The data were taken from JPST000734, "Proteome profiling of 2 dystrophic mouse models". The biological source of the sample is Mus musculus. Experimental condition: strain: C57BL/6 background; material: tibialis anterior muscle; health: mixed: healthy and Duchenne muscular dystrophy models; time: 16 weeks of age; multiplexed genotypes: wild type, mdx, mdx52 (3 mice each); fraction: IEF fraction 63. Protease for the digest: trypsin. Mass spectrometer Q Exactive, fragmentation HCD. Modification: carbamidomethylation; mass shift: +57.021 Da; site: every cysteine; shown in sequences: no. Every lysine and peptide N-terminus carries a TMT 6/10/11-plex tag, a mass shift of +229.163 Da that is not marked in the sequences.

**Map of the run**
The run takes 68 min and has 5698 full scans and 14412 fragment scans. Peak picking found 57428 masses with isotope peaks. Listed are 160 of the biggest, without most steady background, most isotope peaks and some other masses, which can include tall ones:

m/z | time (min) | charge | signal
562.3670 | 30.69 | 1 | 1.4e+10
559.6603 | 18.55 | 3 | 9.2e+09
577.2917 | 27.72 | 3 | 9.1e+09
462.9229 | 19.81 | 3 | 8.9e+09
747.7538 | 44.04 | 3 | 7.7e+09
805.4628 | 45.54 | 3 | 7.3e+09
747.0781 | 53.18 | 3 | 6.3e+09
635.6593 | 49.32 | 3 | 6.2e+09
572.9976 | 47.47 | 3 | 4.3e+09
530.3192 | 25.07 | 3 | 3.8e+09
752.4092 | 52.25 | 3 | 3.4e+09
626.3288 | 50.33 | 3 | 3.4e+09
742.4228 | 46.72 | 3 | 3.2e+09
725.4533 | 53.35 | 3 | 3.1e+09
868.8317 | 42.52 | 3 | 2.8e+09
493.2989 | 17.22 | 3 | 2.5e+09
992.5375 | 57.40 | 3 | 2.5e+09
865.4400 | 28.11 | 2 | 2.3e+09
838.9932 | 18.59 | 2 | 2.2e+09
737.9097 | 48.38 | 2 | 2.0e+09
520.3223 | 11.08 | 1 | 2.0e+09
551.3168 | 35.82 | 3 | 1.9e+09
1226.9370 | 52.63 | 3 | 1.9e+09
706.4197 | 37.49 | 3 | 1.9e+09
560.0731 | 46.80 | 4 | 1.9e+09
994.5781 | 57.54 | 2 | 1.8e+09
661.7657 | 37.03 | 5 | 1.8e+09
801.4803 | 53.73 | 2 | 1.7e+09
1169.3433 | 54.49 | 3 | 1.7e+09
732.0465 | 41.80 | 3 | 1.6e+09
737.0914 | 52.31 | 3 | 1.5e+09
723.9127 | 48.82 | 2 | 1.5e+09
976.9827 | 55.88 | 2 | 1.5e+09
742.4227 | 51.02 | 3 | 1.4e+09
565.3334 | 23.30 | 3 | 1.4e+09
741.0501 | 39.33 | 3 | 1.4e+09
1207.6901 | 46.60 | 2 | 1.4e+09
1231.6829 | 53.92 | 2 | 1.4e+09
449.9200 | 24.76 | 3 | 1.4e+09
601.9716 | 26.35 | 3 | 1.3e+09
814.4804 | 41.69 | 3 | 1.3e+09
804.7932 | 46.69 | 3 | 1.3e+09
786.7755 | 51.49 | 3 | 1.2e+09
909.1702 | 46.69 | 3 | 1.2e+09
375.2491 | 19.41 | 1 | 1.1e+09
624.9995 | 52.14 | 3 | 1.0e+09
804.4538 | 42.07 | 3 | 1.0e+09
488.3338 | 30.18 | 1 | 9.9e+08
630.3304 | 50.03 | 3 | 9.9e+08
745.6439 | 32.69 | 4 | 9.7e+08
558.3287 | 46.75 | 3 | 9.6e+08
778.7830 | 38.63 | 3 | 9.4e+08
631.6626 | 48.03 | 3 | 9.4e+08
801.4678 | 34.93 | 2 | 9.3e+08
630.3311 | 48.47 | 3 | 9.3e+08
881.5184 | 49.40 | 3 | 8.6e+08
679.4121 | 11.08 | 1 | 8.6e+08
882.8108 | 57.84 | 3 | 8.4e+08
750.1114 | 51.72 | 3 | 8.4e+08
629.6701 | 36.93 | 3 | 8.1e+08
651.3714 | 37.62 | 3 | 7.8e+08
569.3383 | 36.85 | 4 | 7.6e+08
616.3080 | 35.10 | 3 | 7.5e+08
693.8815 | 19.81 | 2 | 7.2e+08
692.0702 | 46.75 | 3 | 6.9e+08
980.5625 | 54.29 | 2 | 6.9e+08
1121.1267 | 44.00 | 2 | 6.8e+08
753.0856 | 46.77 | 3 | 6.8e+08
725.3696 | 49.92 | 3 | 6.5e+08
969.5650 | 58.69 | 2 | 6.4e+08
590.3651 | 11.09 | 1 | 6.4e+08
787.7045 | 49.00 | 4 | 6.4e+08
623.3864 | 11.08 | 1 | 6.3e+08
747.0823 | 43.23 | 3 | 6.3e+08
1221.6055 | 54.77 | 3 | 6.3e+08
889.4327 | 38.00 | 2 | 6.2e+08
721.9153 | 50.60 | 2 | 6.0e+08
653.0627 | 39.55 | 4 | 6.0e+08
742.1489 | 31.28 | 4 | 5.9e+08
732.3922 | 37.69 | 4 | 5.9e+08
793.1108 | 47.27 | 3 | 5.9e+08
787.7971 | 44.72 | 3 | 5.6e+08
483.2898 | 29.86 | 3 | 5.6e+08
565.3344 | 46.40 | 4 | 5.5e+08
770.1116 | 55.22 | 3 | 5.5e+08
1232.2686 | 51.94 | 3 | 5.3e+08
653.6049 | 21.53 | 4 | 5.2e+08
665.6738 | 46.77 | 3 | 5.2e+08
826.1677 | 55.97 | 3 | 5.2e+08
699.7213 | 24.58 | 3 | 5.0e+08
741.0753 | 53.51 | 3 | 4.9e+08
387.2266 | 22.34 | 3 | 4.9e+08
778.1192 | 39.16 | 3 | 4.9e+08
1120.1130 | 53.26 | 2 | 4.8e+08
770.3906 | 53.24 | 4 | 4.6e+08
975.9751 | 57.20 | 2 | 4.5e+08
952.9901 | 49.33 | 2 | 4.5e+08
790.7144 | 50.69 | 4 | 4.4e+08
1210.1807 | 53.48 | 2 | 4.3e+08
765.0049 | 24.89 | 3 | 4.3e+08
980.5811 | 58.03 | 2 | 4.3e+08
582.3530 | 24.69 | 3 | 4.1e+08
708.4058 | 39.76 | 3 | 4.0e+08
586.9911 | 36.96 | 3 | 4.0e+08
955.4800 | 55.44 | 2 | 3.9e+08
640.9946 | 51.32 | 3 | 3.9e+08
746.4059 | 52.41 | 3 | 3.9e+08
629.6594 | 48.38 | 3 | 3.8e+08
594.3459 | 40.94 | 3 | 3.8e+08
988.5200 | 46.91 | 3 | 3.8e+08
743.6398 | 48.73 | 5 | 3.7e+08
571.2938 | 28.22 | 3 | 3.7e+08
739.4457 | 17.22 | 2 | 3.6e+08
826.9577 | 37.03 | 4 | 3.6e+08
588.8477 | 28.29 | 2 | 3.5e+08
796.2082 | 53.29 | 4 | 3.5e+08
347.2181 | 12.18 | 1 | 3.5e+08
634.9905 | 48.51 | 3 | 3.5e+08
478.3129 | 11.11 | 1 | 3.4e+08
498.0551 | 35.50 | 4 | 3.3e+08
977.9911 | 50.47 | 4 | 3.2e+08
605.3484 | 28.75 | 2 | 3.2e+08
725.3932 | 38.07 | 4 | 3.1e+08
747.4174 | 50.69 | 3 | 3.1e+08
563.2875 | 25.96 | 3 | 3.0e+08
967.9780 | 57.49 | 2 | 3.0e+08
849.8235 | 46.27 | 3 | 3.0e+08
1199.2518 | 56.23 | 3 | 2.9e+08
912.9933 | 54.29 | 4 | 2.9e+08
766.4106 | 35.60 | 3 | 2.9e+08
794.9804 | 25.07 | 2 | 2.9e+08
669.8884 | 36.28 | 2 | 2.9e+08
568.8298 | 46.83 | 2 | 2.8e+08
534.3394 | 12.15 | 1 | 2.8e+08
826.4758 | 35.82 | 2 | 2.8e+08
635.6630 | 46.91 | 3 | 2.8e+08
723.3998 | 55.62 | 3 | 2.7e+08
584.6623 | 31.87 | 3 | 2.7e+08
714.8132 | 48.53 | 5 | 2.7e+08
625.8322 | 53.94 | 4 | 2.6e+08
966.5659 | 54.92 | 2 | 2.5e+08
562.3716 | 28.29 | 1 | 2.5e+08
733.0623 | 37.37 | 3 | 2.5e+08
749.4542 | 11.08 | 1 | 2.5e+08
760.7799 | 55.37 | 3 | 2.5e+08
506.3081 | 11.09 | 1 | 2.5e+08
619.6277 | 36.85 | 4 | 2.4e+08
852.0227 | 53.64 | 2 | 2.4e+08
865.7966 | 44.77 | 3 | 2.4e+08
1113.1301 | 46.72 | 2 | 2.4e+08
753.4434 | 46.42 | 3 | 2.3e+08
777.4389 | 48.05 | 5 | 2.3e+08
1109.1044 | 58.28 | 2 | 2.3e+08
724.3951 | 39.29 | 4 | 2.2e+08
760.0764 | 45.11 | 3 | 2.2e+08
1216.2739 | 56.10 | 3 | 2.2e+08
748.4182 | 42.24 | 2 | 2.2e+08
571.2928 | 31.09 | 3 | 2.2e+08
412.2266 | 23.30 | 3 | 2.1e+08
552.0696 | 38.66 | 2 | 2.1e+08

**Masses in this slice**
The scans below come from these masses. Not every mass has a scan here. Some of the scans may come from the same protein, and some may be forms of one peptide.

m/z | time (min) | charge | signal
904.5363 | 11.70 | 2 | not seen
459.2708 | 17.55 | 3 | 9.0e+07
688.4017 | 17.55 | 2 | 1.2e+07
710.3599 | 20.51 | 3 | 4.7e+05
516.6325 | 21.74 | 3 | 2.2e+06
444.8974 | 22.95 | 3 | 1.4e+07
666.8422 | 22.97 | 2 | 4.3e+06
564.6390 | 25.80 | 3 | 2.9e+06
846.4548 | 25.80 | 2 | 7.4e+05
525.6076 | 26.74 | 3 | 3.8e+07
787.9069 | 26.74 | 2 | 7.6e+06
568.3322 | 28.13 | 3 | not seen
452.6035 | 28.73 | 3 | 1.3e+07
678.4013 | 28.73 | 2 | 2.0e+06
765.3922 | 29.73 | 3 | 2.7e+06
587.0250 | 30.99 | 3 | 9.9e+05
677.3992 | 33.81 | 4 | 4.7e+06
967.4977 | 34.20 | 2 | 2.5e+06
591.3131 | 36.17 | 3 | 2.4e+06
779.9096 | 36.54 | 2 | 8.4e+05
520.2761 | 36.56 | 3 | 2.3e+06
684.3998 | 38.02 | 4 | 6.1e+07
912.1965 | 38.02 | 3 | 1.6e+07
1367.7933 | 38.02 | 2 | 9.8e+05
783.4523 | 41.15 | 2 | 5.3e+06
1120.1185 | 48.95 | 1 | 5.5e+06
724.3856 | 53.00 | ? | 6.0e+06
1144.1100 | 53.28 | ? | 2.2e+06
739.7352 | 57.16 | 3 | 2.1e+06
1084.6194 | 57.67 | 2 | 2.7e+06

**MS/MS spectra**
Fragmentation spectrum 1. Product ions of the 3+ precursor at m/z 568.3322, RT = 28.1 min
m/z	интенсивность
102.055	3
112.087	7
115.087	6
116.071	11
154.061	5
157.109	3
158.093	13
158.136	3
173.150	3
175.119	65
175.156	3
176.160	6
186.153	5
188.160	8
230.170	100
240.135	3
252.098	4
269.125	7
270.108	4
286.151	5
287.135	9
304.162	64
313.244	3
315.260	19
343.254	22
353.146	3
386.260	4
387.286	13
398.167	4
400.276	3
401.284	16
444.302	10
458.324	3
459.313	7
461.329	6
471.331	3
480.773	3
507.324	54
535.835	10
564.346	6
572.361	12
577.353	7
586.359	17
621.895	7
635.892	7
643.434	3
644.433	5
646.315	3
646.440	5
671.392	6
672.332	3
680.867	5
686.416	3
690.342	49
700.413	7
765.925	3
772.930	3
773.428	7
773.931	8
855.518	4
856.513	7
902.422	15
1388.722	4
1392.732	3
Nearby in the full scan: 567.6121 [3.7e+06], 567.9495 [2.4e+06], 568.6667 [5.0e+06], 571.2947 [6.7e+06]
Peak annotations: 175.12 = y1+ | 304.16 = y2+ | 690.34 = y6+ | 902.42 = y8+ | 680.87 = y10++ | 343.25 = b1+ | 444.30 = b2+ | 401.28 = b3++ | 507.32 = b5++ | 535.84 = b6++ | 586.36 = b7++ | 635.89 = b8++ | 700.41 = b9++ | 157.11 = y1-H2O+ | 158.09 = y1-NH3+ | 286.15 = y2-H2O+ | 287.14 = y2-NH3+ | 672.33 = y6-H2O+ | 577.35 = b7-H2O++ | 315.26 = a1+ | 270.11 = PDG internal | 459.31 = TK internal | 671.39 = TKPD internal | 102.06 = E immonium | 112.09 = R-NH3 immonium | 230.17 = intact tag
Sequence: ITKPDGTVEER (99%)
Source protein: HCLS1-associated protein X-1 (Hax1, O35387)

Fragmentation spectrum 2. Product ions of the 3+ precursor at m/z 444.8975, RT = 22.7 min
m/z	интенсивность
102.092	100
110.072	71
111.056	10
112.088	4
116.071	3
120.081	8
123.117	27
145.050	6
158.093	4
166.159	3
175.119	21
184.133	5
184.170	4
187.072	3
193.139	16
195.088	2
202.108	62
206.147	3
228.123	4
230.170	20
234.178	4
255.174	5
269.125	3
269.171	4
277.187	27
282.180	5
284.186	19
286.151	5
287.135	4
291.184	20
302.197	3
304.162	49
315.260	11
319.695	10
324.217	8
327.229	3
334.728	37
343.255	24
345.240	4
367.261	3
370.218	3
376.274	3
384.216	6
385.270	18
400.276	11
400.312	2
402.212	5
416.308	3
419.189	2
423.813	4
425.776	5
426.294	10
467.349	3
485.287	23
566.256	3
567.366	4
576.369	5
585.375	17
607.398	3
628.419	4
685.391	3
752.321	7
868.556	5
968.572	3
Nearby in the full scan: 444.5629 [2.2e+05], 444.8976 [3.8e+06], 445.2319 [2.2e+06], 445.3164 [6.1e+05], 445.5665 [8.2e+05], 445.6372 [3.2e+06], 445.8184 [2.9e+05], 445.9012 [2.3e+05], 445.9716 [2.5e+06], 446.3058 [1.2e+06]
Peak annotations: 175.12 = y1+ | 304.16 = y2+ | 419.19 = y3+ | 566.26 = y4+ | 752.32 = y6+ | 343.26 = b1+ | 291.18 = b3++ | 319.70 = b4++ | 384.22 = b5++ | 158.09 = y1-NH3+ | 286.15 = y2-H2O+ | 287.14 = y2-NH3+ | 426.29 = b2-H2O+ | 282.18 = b3-H2O++ | 315.26 = a1+ | 416.31 = a2+ | 110.07 = H immonium | 112.09 = R-NH3 immonium | 120.08 = F immonium | 230.17 = intact tag
Sequence: ITHGQ(deam)FDER (99%)
Source protein: Creatine kinase S-type, mitochondrial (Ckmt2, Q6P8J7)

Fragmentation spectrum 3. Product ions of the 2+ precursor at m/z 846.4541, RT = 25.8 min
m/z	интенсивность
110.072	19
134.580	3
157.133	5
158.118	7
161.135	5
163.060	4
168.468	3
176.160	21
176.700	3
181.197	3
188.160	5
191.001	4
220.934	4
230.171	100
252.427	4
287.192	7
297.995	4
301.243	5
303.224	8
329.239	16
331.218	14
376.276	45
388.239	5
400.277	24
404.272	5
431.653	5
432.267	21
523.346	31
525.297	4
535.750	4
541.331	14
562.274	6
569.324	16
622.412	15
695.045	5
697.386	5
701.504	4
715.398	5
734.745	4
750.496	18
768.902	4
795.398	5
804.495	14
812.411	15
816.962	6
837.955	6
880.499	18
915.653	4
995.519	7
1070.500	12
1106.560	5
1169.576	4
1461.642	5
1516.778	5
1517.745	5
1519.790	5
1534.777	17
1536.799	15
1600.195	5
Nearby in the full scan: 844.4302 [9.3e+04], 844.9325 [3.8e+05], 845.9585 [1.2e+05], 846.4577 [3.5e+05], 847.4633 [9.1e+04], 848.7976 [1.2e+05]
Peak annotations: 376.28 = y1+ | 523.35 = y2+ | 622.41 = y3+ | 880.50 = y5+ | 995.52 = y6+ | 331.22 = b1+ | 432.27 = b2+ | 569.32 = b3+ | 697.39 = b4+ | 812.41 = b5+ | 1070.50 = b7+ | 535.75 = b7++ | 1169.58 = b8+ | 1106.56 = y7-NH3+ | 303.22 = a1+ | 404.27 = a2+ | 541.33 = a3+ | 110.07 = H immonium | 230.17 = intact tag
Sequence: TTHQDEEVFK (99%)
Source protein: Ubiquitin conjugation factor E4 B (Ube4b, Q9ES00)

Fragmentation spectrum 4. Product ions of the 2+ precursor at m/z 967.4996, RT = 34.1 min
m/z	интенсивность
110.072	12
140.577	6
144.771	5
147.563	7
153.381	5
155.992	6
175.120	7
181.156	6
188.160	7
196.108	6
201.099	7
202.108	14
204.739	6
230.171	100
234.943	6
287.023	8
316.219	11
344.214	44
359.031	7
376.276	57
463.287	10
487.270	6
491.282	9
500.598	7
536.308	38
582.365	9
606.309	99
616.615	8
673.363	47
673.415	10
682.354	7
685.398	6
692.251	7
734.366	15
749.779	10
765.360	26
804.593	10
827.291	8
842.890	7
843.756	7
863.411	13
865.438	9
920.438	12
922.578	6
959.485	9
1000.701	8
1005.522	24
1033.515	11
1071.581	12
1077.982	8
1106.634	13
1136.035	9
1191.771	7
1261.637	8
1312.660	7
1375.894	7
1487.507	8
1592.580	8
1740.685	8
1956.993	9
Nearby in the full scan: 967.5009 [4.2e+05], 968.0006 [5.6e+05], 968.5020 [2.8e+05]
Peak annotations: 376.28 = y1+ | 536.31 = y2+ | 673.36 = y3+ | 1071.58 = y7+ | 344.21 = b1+ | 491.28 = b2+ | 606.31 = b3+ | 734.37 = b4+ | 863.41 = b5+ | 920.44 = b6+ | 1033.52 = b7+ | 1261.64 = b9+ | 316.22 = a1+ | 463.29 = a2+ | 1005.52 = a7+ | 110.07 = H immonium | 230.17 = intact tag
Sequence: NFDQEGLVEHCK (99%)
Source protein: E3 ubiquitin-protein ligase RNF114 (Rnf114, Q9ET26)

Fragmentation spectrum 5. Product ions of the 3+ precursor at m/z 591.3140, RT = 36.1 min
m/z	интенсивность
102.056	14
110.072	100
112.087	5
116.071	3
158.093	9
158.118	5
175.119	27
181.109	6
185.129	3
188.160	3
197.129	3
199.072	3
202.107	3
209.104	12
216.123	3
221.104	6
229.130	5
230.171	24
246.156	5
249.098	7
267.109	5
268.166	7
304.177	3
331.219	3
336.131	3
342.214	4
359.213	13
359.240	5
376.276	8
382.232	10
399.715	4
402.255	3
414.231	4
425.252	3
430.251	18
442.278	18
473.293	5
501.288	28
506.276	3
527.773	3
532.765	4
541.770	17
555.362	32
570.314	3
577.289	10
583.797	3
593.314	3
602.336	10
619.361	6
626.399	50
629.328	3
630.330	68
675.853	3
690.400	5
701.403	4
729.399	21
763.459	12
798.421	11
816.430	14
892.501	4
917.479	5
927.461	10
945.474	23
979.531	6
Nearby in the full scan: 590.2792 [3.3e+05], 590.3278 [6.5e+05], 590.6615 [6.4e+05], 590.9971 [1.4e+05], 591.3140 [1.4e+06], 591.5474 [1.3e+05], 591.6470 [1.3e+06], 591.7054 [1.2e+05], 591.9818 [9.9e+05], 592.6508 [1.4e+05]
Peak annotations: 175.12 = y1+ | 246.16 = y2+ | 359.24 = y3+ | 506.28 = y4+ | 619.36 = y5+ | 690.40 = y6+ | 414.23 = y7++ | 359.21 = b1+ | 430.25 = b2+ | 501.29 = b3+ | 630.33 = b4+ | 729.40 = b5+ | 816.43 = b6+ | 945.47 = b7+ | 541.77 = b8++ | 577.29 = b9++ | 158.09 = y1-NH3+ | 229.13 = y2-NH3+ | 342.21 = y3-NH3+ | 442.28 = y4-CH4SO+ | 555.36 = y5-CH4SO+ | 602.34 = y5-NH3+ | 626.40 = y6-CH4SO+ | 763.46 = y7-CH4SO+ | 382.23 = y7-CH4SO++ | 892.50 = y8-CH4SO+ | 979.53 = y9-CH4SO+ | 798.42 = b6-H2O+ | 927.46 = b7-H2O+ | 532.77 = b8-H2O++ | 331.22 = a1+ | 402.26 = a2+ | 473.29 = a3+ | 701.40 = a5+ | 917.48 = a7+ | 181.11 = HA-CO internal | 185.13 = AI internal | 209.10 = HA internal | 249.10 = EH-H2O internal | 267.11 = EH internal | 102.06 = E immonium | 110.07 = H immonium | 112.09 = R-NH3 immonium | 230.17 = intact tag
Sequence: EAAEVSEHAIM(ox)LAR (99%)
Source protein: HEAT repeat-containing protein 5A (Heatr5a, Q5PRF0)

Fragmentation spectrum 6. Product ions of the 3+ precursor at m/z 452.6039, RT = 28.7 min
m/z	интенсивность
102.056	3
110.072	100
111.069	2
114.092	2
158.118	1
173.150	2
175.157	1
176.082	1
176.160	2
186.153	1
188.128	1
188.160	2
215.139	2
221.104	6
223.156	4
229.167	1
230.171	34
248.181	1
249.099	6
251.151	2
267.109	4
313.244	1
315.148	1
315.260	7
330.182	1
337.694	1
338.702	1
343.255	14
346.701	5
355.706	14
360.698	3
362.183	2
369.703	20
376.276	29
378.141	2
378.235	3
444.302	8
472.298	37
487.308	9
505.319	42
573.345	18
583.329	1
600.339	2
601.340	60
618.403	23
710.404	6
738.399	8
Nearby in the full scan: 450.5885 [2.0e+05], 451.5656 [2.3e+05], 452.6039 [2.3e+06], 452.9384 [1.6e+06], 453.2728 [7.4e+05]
Peak annotations: 376.28 = y1+ | 505.32 = y2+ | 618.40 = y3+ | 378.24 = y4++ | 343.26 = b1+ | 472.30 = b2+ | 601.34 = b3+ | 738.40 = b4+ | 369.70 = b4++ | 487.31 = y2-H2O+ | 583.33 = b3-H2O+ | 360.70 = b4-H2O++ | 315.26 = a1+ | 444.30 = a2+ | 573.35 = a3+ | 710.40 = a4+ | 223.16 = HL-CO internal | 249.10 = EH-H2O internal | 251.15 = HL internal | 267.11 = EH internal | 102.06 = E immonium | 110.07 = H immonium | 230.17 = intact tag
Sequence: LEEHLEK (99%)
Source protein: Protein Hook homolog 3 (Hook3, Q8BUK6) (or a close relative)

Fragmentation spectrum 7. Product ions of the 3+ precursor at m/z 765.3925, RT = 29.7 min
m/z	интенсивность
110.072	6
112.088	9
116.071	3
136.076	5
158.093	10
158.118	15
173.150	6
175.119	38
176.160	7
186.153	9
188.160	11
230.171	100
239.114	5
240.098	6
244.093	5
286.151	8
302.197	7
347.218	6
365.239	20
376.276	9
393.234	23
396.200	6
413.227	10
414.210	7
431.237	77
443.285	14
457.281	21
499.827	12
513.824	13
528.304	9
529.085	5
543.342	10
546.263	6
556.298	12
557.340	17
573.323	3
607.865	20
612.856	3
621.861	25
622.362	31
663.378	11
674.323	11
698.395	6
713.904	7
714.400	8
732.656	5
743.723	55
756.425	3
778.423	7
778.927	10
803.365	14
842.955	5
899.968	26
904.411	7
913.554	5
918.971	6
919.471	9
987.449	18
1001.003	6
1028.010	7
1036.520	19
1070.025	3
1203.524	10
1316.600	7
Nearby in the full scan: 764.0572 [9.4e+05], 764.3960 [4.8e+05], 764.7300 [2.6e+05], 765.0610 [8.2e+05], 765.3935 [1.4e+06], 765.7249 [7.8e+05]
Peak annotations: 175.12 = y1+ | 431.24 = y3+ | 546.26 = y4+ | 674.32 = y5+ | 803.37 = y6+ | 904.41 = y7+ | 393.23 = b1+ | 556.30 = b2+ | 913.55 = b3+ | 457.28 = b3++ | 513.82 = b4++ | 557.34 = b5++ | 621.86 = b6++ | 158.09 = y1-NH3+ | 286.15 = y2-NH3+ | 413.23 = y3-H2O+ | 414.21 = y3-NH3+ | 987.45 = y8-CH4SO+ | 1203.52 = y10-CH4SO+ | 612.86 = b6-H2O++ | 365.24 = a1+ | 528.30 = a2+ | 743.72 = precursor-CH4SO+++ | 112.09 = R-NH3 immonium | 136.08 = Y immonium | 230.17 = intact tag | 622.36 = b6++ M+1
Sequence: YYKLSEM(ox)TEQDQQR picked at isotope +1 (99%)
Source protein: Creatine kinase S-type, mitochondrial (Ckmt2, Q6P8J7)

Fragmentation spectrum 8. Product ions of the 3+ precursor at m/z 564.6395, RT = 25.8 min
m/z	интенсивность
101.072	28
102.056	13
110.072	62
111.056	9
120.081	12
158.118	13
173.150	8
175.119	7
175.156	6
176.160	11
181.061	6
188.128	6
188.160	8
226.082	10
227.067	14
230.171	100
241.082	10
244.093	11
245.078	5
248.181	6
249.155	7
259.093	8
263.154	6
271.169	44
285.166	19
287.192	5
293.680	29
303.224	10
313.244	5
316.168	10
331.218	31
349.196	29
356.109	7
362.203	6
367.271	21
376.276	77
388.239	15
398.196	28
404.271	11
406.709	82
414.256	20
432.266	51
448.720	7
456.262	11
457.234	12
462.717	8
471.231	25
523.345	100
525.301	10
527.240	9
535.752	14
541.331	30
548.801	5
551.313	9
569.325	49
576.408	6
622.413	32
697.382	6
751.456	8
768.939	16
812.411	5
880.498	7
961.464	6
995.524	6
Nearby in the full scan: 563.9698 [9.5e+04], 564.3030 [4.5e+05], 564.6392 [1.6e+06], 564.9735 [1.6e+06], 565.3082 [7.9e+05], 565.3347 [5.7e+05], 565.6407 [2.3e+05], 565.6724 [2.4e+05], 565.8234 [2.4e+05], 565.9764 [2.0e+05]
The same neutral mass as scan 3, in a different charge state and at about the same time. Recurring here: scan 3's b4+, b5+, b7++, y1+, y2+, y3+, y5+ and y6+.
Peak annotations: 376.28 = y1+ | 523.35 = y2+ | 622.41 = y3+ | 751.46 = y4+ | 880.50 = y5+ | 995.52 = y6+ | 331.22 = b1+ | 432.27 = b2+ | 569.33 = b3+ | 285.17 = b3++ | 697.38 = b4+ | 349.20 = b4++ | 812.41 = b5+ | 406.71 = b5++ | 471.23 = b6++ | 535.75 = b7++ | 414.26 = b2-H2O+ | 551.31 = b3-H2O+ | 398.20 = b5-NH3++ | 462.72 = b6-NH3++ | 527.24 = b7-NH3++ | 303.22 = a1+ | 404.27 = a2+ | 541.33 = a3+ | 227.07 = DE-H2O internal | 241.08 = EE-H2O internal | 244.09 = QD internal | 245.08 = DE internal | 259.09 = EE internal | 101.07 = Q immonium | 102.06 = E immonium | 110.07 = H immonium | 120.08 = F immonium | 230.17 = intact tag
Sequence: TTHQDEEVFK (99%)
Source protein: Ubiquitin conjugation factor E4 B (Ube4b, Q9ES00)

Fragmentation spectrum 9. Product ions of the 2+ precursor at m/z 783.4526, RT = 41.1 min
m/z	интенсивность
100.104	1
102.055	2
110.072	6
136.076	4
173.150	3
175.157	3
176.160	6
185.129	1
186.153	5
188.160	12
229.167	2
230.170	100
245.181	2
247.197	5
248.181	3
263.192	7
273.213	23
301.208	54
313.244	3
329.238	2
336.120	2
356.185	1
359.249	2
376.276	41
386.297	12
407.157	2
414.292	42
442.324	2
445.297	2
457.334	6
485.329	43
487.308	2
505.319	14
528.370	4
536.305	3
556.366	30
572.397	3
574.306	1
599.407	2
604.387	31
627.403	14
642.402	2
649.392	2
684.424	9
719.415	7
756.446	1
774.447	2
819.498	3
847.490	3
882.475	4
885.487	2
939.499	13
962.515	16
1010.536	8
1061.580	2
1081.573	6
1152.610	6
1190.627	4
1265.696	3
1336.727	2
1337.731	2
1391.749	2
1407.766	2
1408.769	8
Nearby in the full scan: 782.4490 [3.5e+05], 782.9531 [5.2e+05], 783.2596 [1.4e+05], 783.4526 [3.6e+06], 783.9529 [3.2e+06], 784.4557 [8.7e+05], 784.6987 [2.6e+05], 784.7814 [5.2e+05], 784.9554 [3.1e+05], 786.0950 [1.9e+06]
Peak annotations: 376.28 = y1+ | 505.32 = y2+ | 604.39 = y3+ | 719.42 = y4+ | 882.48 = y5+ | 939.50 = y6+ | 1010.54 = y7+ | 1081.57 = y8+ | 1152.61 = y9+ | 1265.70 = y10+ | 301.21 = b1+ | 414.29 = b2+ | 485.33 = b3+ | 556.37 = b4+ | 627.40 = b5+ | 684.42 = b6+ | 847.49 = b7+ | 962.52 = b8+ | 1061.58 = b9+ | 1190.63 = b10+ | 359.25 = y1-NH3+ | 487.31 = y2-H2O+ | 273.21 = a1+ | 386.30 = a2+ | 457.33 = a3+ | 528.37 = a4+ | 599.41 = a5+ | 819.50 = a7+ | 774.45 = precursor-H2O++ | 185.13 = LA internal | 336.12 = GYD internal | 407.16 = AGYD internal | 102.06 = E immonium | 136.08 = Y immonium | 230.17 = intact tag
Sequence: ALAAAGYDVEK (99%)
Source protein: Histone H1.2 (H1-2, P15864) (or a close relative)

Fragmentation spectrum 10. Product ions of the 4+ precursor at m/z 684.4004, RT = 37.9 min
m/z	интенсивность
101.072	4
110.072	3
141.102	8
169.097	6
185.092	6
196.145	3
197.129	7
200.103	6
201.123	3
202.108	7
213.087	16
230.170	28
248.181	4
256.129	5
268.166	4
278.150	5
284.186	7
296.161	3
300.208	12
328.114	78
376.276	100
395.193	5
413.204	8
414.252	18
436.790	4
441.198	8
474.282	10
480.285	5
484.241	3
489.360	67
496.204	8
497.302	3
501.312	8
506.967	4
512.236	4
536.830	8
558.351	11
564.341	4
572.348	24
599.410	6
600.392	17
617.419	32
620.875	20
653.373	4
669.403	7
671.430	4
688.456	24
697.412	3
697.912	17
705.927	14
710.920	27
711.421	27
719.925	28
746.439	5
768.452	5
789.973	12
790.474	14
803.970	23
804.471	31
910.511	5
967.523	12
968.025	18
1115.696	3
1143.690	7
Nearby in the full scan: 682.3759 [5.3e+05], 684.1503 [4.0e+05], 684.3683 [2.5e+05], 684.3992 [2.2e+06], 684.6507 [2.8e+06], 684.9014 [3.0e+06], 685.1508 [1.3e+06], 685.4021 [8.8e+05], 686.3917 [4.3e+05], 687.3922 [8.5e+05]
Peak annotations: 376.28 = y1+ | 489.36 = y2+ | 617.42 = y3+ | 688.46 = y4+ | 436.79 = b3++ | 501.31 = b4++ | 536.83 = b5++ | 1143.69 = b6+ | 572.35 = b6++ | 620.88 = b7++ | 414.25 = b7+++ | 669.40 = b8++ | 719.93 = b9++ | 480.29 = b9+++ | 768.45 = b10++ | 803.97 = b11++ | 967.52 = b14++ | 599.41 = y3-H2O+ | 600.39 = y3-NH3+ | 671.43 = y4-NH3+ | 710.92 = b9-H2O++ | 1115.70 = a6+ | 141.10 = AP-CO internal | 169.10 = AP internal | 185.09 = PD-CO internal | 200.10 = AQ internal | 213.09 = PD internal | 278.15 = PPT-H2O internal | 296.16 = PPT internal | 328.11 = PDD internal | 441.20 = PDDL internal | 496.20 = PAPDD internal | 512.24 = PDDLA internal | 101.07 = Q immonium | 230.17 = intact tag | 711.42 = b9-H2O++ M+1 | 804.47 = b11++ M+1 | 968.03 = b14++ M+1
Sequence: KREEAAPPTPAPDDLAQLK (99%)
Source protein: Protein LYRIC (Mtdh, Q80WJ7)

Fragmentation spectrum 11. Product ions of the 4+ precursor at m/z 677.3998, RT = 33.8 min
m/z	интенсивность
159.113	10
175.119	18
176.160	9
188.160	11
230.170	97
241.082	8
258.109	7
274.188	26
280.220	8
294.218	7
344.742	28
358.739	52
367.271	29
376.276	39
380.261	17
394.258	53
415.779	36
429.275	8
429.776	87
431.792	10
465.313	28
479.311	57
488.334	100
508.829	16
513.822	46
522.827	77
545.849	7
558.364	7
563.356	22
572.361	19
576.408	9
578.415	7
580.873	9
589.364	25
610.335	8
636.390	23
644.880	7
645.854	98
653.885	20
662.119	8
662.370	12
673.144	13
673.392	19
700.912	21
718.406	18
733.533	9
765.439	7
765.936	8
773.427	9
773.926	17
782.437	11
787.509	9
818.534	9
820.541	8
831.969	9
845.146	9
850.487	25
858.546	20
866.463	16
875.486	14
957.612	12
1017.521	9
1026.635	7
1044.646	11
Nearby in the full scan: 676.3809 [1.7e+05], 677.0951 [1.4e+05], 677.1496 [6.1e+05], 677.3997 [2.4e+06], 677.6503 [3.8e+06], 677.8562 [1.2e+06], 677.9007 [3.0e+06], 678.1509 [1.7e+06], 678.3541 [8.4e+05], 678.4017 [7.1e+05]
Peak annotations: 376.28 = y1+ | 733.53 = y2+ | 367.27 = y2++ | 431.79 = y3++ | 488.33 = y4++ | 545.85 = y5++ | 589.36 = y6++ | 653.89 = y7++ | 718.41 = y8++ | 782.44 = y9++ | 831.97 = y10++ | 875.49 = y11++ | 294.22 = b1++ | 358.74 = b2++ | 787.51 = b3+ | 394.26 = b3++ | 858.55 = b4+ | 429.78 = b4++ | 957.61 = b5+ | 479.31 = b5++ | 1044.65 = b6+ | 522.83 = b6++ | 572.36 = b7++ | 636.39 = b8++ | 700.91 = b9++ | 765.44 = b10++ | 866.46 = b12++ | 644.88 = y7-H2O++ | 773.43 = y9-H2O++ | 773.93 = y9-NH3++ | 1026.64 = b6-H2O+ | 513.82 = b6-H2O++ | 563.36 = b7-H2O++ | 673.14 = precursor-NH3++++ | 258.11 = QE internal | 230.17 = intact tag | 673.39 = precursor-NH3++++ M+1 | 765.94 = b10++ M+1
Sequence: KEAAVSVQEESDLEKK (99%)
Source protein: Cytoplasmic dynein 1 intermediate chain 2 (Dync1i2, O88487)

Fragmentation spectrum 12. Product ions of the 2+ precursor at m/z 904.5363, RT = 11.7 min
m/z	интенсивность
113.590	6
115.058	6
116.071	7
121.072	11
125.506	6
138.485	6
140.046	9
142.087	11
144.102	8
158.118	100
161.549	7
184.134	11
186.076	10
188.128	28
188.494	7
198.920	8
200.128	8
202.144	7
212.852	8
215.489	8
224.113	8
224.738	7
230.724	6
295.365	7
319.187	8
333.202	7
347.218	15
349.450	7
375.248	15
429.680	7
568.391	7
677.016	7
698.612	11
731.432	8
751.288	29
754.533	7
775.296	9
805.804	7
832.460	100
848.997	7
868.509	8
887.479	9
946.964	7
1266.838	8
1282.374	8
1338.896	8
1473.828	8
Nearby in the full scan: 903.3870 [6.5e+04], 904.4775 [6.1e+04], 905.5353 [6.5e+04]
Peak annotations: none made
Sequence: not identified

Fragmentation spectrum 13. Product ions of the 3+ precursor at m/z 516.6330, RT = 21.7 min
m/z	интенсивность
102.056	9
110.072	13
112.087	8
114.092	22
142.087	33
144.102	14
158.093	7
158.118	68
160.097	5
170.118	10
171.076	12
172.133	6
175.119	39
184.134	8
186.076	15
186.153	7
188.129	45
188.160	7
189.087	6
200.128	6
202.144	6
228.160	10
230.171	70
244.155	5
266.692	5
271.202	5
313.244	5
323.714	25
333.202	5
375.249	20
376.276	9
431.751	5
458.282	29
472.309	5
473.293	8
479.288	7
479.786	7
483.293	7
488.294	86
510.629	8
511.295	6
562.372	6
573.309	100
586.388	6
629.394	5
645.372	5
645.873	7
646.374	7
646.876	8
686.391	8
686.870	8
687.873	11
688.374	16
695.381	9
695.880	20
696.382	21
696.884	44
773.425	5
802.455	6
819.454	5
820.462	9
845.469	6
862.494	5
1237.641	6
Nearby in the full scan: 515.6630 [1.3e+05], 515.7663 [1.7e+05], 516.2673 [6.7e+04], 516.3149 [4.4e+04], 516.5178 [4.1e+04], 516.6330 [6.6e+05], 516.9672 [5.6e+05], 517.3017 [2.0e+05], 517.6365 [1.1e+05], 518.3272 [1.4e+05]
Peak annotations: 175.12 = y1+ | 862.49 = y5+ | 431.75 = y5++ | 488.29 = y6++ | 458.28 = b2+ | 573.31 = b3+ | 686.39 = b4+ | 773.43 = b5+ | 158.09 = y1-NH3+ | 845.47 = y5-NH3+ | 479.29 = y6-H2O++ | 510.63 = precursor-H2O+++ | 102.06 = E immonium | 112.09 = R-NH3 immonium | 230.17 = intact tag | 479.79 = y6-H2O++ M+1
Sequence: VEDLSKDQR (95%)
Source protein: F-box only protein 44 (Fbxo44, Q8BK26)

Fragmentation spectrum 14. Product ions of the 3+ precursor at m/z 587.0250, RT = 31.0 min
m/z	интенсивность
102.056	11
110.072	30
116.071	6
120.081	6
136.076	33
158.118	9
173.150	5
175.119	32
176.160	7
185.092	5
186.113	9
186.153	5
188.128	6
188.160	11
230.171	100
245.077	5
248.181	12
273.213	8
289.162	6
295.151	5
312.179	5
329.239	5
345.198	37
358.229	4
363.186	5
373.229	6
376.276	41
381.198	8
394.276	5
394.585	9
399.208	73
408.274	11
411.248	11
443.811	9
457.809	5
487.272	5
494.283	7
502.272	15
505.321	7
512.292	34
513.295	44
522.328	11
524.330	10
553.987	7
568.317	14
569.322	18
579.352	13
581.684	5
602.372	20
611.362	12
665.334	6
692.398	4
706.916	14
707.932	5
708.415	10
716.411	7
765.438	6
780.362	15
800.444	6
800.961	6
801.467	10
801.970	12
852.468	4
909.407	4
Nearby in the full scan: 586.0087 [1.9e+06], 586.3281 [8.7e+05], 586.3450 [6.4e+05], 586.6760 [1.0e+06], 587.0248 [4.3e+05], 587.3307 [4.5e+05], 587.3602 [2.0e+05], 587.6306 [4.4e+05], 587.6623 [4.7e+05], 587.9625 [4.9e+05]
Peak annotations: 376.28 = y1+ | 505.32 = y2+ | 602.37 = y3+ | 716.41 = y4+ | 707.93 = y8++ | 345.20 = b1+ | 408.27 = b3++ | 457.81 = b4++ | 522.33 = b5++ | 579.35 = b6++ | 692.40 = b8++ | 102.06 = E immonium | 230.17 = intact tag
Sequence: DLKVENPEK (99%)
Source protein: Ubiquitin conjugation factor E4 B (Ube4b, Q9ES00)

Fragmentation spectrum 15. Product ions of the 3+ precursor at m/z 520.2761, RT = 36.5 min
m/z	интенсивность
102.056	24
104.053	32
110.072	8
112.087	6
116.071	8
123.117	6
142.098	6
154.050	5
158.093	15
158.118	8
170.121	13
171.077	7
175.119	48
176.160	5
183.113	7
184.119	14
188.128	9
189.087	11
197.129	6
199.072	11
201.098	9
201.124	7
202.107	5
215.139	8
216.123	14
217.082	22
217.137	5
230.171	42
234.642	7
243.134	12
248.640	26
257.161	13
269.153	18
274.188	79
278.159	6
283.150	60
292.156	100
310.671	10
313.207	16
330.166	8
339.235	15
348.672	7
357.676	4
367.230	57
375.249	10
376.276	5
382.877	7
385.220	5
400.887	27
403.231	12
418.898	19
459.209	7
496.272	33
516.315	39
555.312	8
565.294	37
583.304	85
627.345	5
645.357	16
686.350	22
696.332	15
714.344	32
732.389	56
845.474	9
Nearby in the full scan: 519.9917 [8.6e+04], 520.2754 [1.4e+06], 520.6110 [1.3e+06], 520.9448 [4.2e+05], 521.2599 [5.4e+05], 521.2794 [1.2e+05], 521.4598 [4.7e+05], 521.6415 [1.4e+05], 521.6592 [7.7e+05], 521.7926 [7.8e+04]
Peak annotations: 175.12 = y1+ | 274.19 = y2+ | 403.23 = y3+ | 516.32 = y4+ | 645.36 = y5+ | 732.39 = y6+ | 845.47 = y7+ | 367.23 = b1+ | 184.12 = b1++ | 496.27 = b2+ | 248.64 = b2++ | 583.30 = b3+ | 292.16 = b3++ | 714.34 = b4+ | 357.68 = b4++ | 158.09 = y1-NH3+ | 257.16 = y2-NH3+ | 385.22 = y3-H2O+ | 627.35 = y5-H2O+ | 565.29 = b3-H2O+ | 283.15 = b3-H2O++ | 696.33 = b4-H2O+ | 348.67 = b4-H2O++ | 339.24 = a1+ | 555.31 = a3+ | 686.35 = a4+ | 183.11 = IS-H2O internal | 189.09 = ES-CO internal | 199.07 = ES-H2O internal | 201.12 = IS internal | 215.14 = EL-CO internal | 217.08 = ES internal | 243.13 = EL internal | 330.17 = ISE internal | 459.21 = SELE internal | 102.06 = E immonium | 104.05 = M immonium | 110.07 = H immonium | 112.09 = R-NH3 immonium | 230.17 = intact tag
Sequence: HESMISELEVR (99%)
Source protein: Myosin-11 (Myh11, O08638)

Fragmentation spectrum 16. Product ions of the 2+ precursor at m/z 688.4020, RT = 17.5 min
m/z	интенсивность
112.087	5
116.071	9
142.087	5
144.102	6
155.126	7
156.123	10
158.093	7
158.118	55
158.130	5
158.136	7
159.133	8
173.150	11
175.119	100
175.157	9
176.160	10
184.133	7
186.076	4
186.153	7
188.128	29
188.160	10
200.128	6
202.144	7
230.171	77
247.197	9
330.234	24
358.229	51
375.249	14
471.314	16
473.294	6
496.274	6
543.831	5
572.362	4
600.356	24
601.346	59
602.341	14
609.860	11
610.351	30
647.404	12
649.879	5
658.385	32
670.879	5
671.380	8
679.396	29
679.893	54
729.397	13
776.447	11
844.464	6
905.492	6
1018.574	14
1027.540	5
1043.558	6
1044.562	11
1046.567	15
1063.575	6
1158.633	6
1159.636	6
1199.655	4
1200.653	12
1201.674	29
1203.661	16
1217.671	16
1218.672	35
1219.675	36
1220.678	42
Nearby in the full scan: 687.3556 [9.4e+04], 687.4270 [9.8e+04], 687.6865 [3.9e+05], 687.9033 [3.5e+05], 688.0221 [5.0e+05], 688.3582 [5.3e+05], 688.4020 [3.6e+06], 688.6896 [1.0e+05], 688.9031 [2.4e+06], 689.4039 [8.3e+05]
Peak annotations: 175.12 = y1+ | 647.40 = y3+ | 776.45 = y4+ | 905.49 = y5+ | 1018.57 = y6+ | 358.23 = b1+ | 471.31 = b2+ | 600.36 = b3+ | 729.40 = b4+ | 543.83 = b5++ | 1201.67 = b6+ | 601.35 = b6++ | 158.09 = y1-NH3+ | 330.23 = a1+ | 572.36 = a3+ | 679.40 = precursor-H2O++ | 679.89 = precursor-NH3++ | 473.29 = KD internal | 112.09 = R-NH3 immonium | 230.17 = intact tag
Sequence: QLEEKDR (99%)
Source protein: MICOS complex subunit Mic19 (Chchd3, Q9CRB9) (or a close relative)

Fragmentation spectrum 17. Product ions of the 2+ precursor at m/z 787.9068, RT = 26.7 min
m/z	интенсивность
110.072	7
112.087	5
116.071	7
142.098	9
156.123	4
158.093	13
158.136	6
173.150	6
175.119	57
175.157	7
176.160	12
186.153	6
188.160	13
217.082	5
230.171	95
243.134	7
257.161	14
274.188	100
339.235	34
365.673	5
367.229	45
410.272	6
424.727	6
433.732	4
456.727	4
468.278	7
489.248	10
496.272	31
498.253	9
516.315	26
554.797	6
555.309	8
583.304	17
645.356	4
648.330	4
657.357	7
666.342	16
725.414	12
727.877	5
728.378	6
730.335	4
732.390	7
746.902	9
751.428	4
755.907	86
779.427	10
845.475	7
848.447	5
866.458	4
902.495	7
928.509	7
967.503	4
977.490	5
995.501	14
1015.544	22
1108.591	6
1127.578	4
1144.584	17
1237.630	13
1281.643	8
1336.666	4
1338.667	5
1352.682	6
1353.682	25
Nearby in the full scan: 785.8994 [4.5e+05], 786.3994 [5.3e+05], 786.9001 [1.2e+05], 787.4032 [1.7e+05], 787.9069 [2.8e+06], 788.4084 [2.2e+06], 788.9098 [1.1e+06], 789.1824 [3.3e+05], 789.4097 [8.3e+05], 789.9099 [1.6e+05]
Compared with scan 15, this peptide measures about 15.99 Da heavier. The peaks in common include scan 15's b2+, b3+, y1+, y2+, y4+, y5+, y6+ and y7+. Shifted by that mass: scan 15's b4+ to 730.34.
Peak annotations: 175.12 = y1+ | 274.19 = y2+ | 516.32 = y4+ | 645.36 = y5+ | 732.39 = y6+ | 845.48 = y7+ | 367.23 = b1+ | 496.27 = b2+ | 583.30 = b3+ | 730.34 = b4+ | 158.09 = y1-NH3+ | 257.16 = y2-NH3+ | 928.51 = y8-CH4SO+ | 1015.54 = y9-CH4SO+ | 1144.58 = y10-CH4SO+ | 666.34 = b4-CH4SO+ | 779.43 = b5-CH4SO+ | 866.46 = b6-CH4SO+ | 456.73 = b6-H2O++ | 995.50 = b7-CH4SO+ | 1108.59 = b8-CH4SO+ | 1237.63 = b9-CH4SO+ | 339.24 = a1+ | 468.28 = a2+ | 555.31 = a3+ | 755.91 = precursor-CH4SO++ | 217.08 = ES internal | 243.13 = EL internal | 110.07 = H immonium | 112.09 = R-NH3 immonium | 230.17 = intact tag
Sequence: HESM(ox)ISELEVR (99%)
Source protein: Myosin-11 (Myh11, O08638)

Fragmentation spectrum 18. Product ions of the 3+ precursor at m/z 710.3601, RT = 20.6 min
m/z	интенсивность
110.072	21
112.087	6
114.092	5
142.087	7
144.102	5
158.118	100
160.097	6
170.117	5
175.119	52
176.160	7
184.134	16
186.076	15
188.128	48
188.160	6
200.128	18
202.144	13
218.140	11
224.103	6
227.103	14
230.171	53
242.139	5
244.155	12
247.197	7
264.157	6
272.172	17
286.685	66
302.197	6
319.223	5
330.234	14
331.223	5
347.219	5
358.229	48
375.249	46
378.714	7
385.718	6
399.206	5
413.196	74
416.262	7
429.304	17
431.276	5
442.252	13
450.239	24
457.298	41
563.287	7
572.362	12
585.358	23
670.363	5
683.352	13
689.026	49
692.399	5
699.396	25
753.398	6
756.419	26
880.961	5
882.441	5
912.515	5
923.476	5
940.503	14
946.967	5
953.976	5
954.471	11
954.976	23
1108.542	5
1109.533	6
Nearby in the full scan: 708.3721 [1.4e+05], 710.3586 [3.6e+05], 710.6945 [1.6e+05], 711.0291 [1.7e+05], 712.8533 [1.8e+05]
Peak annotations: 175.12 = y1+ | 331.22 = y2+ | 572.36 = y4+ | 286.69 = y4++ | 358.23 = b1+ | 457.30 = b2+ | 585.36 = b3+ | 699.40 = b4+ | 756.42 = b5+ | 940.50 = b7+ | 442.25 = y3-NH3+ | 670.36 = y5-NH3+ | 923.48 = b7-NH3+ | 330.23 = a1+ | 429.30 = a2+ | 912.52 = a7+ | 689.03 = precursor-CH4SO+++ | 112.09 = R-NH3 immonium | 230.17 = intact tag
Sequence: QVQNGPSPEEM(ox)DIQRR (99%)
Source protein: Ena/VASP-like protein (Evl, P70429)

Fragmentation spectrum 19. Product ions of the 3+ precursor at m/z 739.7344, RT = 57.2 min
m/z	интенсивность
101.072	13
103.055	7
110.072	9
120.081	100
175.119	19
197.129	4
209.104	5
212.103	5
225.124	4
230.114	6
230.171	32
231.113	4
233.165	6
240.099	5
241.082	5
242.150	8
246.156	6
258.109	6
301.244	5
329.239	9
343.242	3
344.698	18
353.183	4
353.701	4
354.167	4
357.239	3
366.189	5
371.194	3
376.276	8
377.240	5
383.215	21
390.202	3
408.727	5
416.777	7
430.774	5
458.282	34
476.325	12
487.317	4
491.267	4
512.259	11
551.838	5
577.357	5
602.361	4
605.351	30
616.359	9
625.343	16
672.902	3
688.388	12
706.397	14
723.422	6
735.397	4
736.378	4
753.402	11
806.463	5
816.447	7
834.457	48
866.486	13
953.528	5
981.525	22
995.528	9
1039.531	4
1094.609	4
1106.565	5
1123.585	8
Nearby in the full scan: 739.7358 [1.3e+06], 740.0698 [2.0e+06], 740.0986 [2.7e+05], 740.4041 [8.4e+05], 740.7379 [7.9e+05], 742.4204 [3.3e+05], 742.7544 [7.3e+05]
Peak annotations: 175.12 = y1+ | 246.16 = y2+ | 383.22 = y3+ | 512.26 = y4+ | 625.34 = y5+ | 753.40 = y6+ | 866.49 = y7+ | 995.53 = y8+ | 1123.59 = y9+ | 329.24 = b1+ | 458.28 = b2+ | 605.35 = b3+ | 706.40 = b4+ | 834.46 = b5+ | 981.53 = b6+ | 1094.61 = b7+ | 366.19 = y3-NH3+ | 735.40 = y6-H2O+ | 736.38 = y6-NH3+ | 1106.57 = y9-NH3+ | 688.39 = b4-H2O+ | 816.45 = b5-H2O+ | 301.24 = a1+ | 577.36 = a3+ | 806.46 = a5+ | 953.53 = a6+ | 209.10 = HA internal | 212.10 = TQ-H2O internal | 230.11 = TQ internal | 240.10 = QE-H2O internal | 242.15 = LQ internal | 258.11 = QE internal | 353.18 = LQE-H2O internal | 371.19 = LQE internal | 101.07 = Q immonium | 110.07 = H immonium | 120.08 = F immonium | 230.17 = intact tag
Sequence: VEFTQFLQELQLEHAR (99%)
Source protein: Electrogenic aspartate/glutamate antiporter SLC25A12, mitochondrial (Slc25a12, Q8BH59)

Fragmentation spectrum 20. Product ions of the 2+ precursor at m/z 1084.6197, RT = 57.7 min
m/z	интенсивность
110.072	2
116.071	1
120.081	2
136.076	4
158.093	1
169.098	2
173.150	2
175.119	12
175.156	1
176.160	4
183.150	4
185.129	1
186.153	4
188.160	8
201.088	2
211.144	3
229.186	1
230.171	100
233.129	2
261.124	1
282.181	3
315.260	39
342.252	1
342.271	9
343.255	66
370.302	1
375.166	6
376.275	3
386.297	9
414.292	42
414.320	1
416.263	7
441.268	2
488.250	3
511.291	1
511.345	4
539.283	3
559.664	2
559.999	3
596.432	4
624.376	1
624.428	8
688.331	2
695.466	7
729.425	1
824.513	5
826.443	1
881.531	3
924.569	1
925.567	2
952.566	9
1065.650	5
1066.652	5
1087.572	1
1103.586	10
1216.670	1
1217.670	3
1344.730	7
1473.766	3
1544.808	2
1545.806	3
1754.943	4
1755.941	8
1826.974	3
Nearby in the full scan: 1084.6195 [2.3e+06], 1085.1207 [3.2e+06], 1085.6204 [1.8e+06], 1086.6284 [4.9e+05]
Peak annotations: 175.12 = y1+ | 416.26 = y3+ | 729.43 = y6+ | 1103.59 = y9+ | 1216.67 = y10+ | 1344.73 = y12+ | 1473.77 = y13+ | 1544.81 = y14+ | 1754.94 = y16+ | 343.26 = b1+ | 414.29 = b2+ | 511.35 = b3+ | 624.43 = b4+ | 695.47 = b5+ | 824.51 = b6+ | 881.53 = b7+ | 952.57 = b8+ | 1065.65 = b9+ | 158.09 = y1-NH3+ | 826.44 = y7-NH3+ | 315.26 = a1+ | 386.30 = a2+ | 596.43 = a4+ | 924.57 = a8+ | 169.10 = AP internal | 183.15 = PL-CO internal | 185.13 = LA internal | 201.09 = AE internal | 211.14 = PL internal | 233.13 = PY-CO internal | 261.12 = PY internal | 282.18 = APL internal | 375.17 = PYN internal | 488.25 = LPYN internal | 539.28 = PLAEGA internal | 688.33 = PYNLAE internal | 136.08 = Y immonium | 230.17 = intact tag | 1066.65 = b9+ M+1 | 1545.81 = y14+ M+1 | 1755.94 = y16+ M+1
Sequence: IAPLAEGALPYNLAELQR (99%)
Source protein: Electrogenic aspartate/glutamate antiporter SLC25A12, mitochondrial (Slc25a12, Q8BH59)

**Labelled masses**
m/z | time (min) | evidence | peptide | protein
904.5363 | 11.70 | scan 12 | no label | -
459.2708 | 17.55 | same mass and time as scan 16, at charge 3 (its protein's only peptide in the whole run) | QLEEKDR | Chchd3 (or a close relative) (rests on one peptide)
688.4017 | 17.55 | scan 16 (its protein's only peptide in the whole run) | QLEEKDR | Chchd3 (or a close relative) (rests on one peptide)
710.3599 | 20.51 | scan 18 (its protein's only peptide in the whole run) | QVQNGPSPEEM(ox)DIQRR | Evl (rests on one peptide)
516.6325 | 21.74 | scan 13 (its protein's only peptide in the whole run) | VEDLSKDQR | Fbxo44 (rests on one peptide)
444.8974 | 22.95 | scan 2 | ITHGQ(deam)FDER | Ckmt2
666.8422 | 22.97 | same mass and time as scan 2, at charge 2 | ITHGQ(deam)FDER | Ckmt2
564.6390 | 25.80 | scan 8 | TTHQDEEVFK | Ube4b
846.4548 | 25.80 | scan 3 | TTHQDEEVFK | Ube4b
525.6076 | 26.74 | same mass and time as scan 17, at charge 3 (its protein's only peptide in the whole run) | HESM(ox)ISELEVR | Myh11 (rests on one peptide)
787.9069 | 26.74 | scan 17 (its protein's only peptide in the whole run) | HESM(ox)ISELEVR | Myh11 (rests on one peptide)
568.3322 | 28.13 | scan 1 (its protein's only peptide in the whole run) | ITKPDGTVEER | Hax1 (rests on one peptide)
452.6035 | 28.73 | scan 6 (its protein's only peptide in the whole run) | LEEHLEK | Hook3 (or a close relative) (rests on one peptide)
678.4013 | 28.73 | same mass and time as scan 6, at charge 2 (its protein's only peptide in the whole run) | LEEHLEK | Hook3 (or a close relative) (rests on one peptide)
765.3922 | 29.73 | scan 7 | YYKLSEM(ox)TEQDQQR picked at isotope +1 | Ckmt2
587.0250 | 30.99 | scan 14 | DLKVENPEK | Ube4b
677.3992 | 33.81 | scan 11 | KEAAVSVQEESDLEKK | Dync1i2
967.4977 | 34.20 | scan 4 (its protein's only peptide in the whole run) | NFDQEGLVEHCK | Rnf114 (rests on one peptide)
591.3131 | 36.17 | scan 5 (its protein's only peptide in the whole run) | EAAEVSEHAIM(ox)LAR | Heatr5a (rests on one peptide)
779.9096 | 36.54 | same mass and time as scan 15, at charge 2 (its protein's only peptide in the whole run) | HESMISELEVR | Myh11 (rests on one peptide)
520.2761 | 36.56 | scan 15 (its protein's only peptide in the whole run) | HESMISELEVR | Myh11 (rests on one peptide)
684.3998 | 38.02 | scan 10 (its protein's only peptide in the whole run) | KREEAAPPTPAPDDLAQLK | Mtdh (rests on one peptide)
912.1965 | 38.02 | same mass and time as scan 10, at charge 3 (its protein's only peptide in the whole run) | KREEAAPPTPAPDDLAQLK | Mtdh (rests on one peptide)
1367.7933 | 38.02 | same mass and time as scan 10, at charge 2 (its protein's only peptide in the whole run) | KREEAAPPTPAPDDLAQLK | Mtdh (rests on one peptide)
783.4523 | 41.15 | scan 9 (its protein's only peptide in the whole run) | ALAAAGYDVEK | H1-2 (or a close relative) (rests on one peptide)
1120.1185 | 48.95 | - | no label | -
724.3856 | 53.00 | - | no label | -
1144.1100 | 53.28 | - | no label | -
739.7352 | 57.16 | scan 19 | VEFTQFLQELQLEHAR | Slc25a12
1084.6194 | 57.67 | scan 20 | IAPLAEGALPYNLAELQR | Slc25a12

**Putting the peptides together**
- Scans 2 and 7: 2 peptides of Creatine kinase S-type, mitochondrial (Ckmt2, Q6P8J7). These scans cover residues 150-158 and 207-220 of its 419 residues.
- Scans 3, 8 and 14: 2 peptides of Ubiquitin conjugation factor E4 B (Ube4b, Q9ES00). These scans cover residues 379-388 and 1006-1014 of its 1173 residues.
- Scans 19 and 20: 2 peptides of Electrogenic aspartate/glutamate antiporter SLC25A12, mitochondrial (Slc25a12, Q8BH59). These scans cover residues 148-163 and 292-309 of its 677 residues.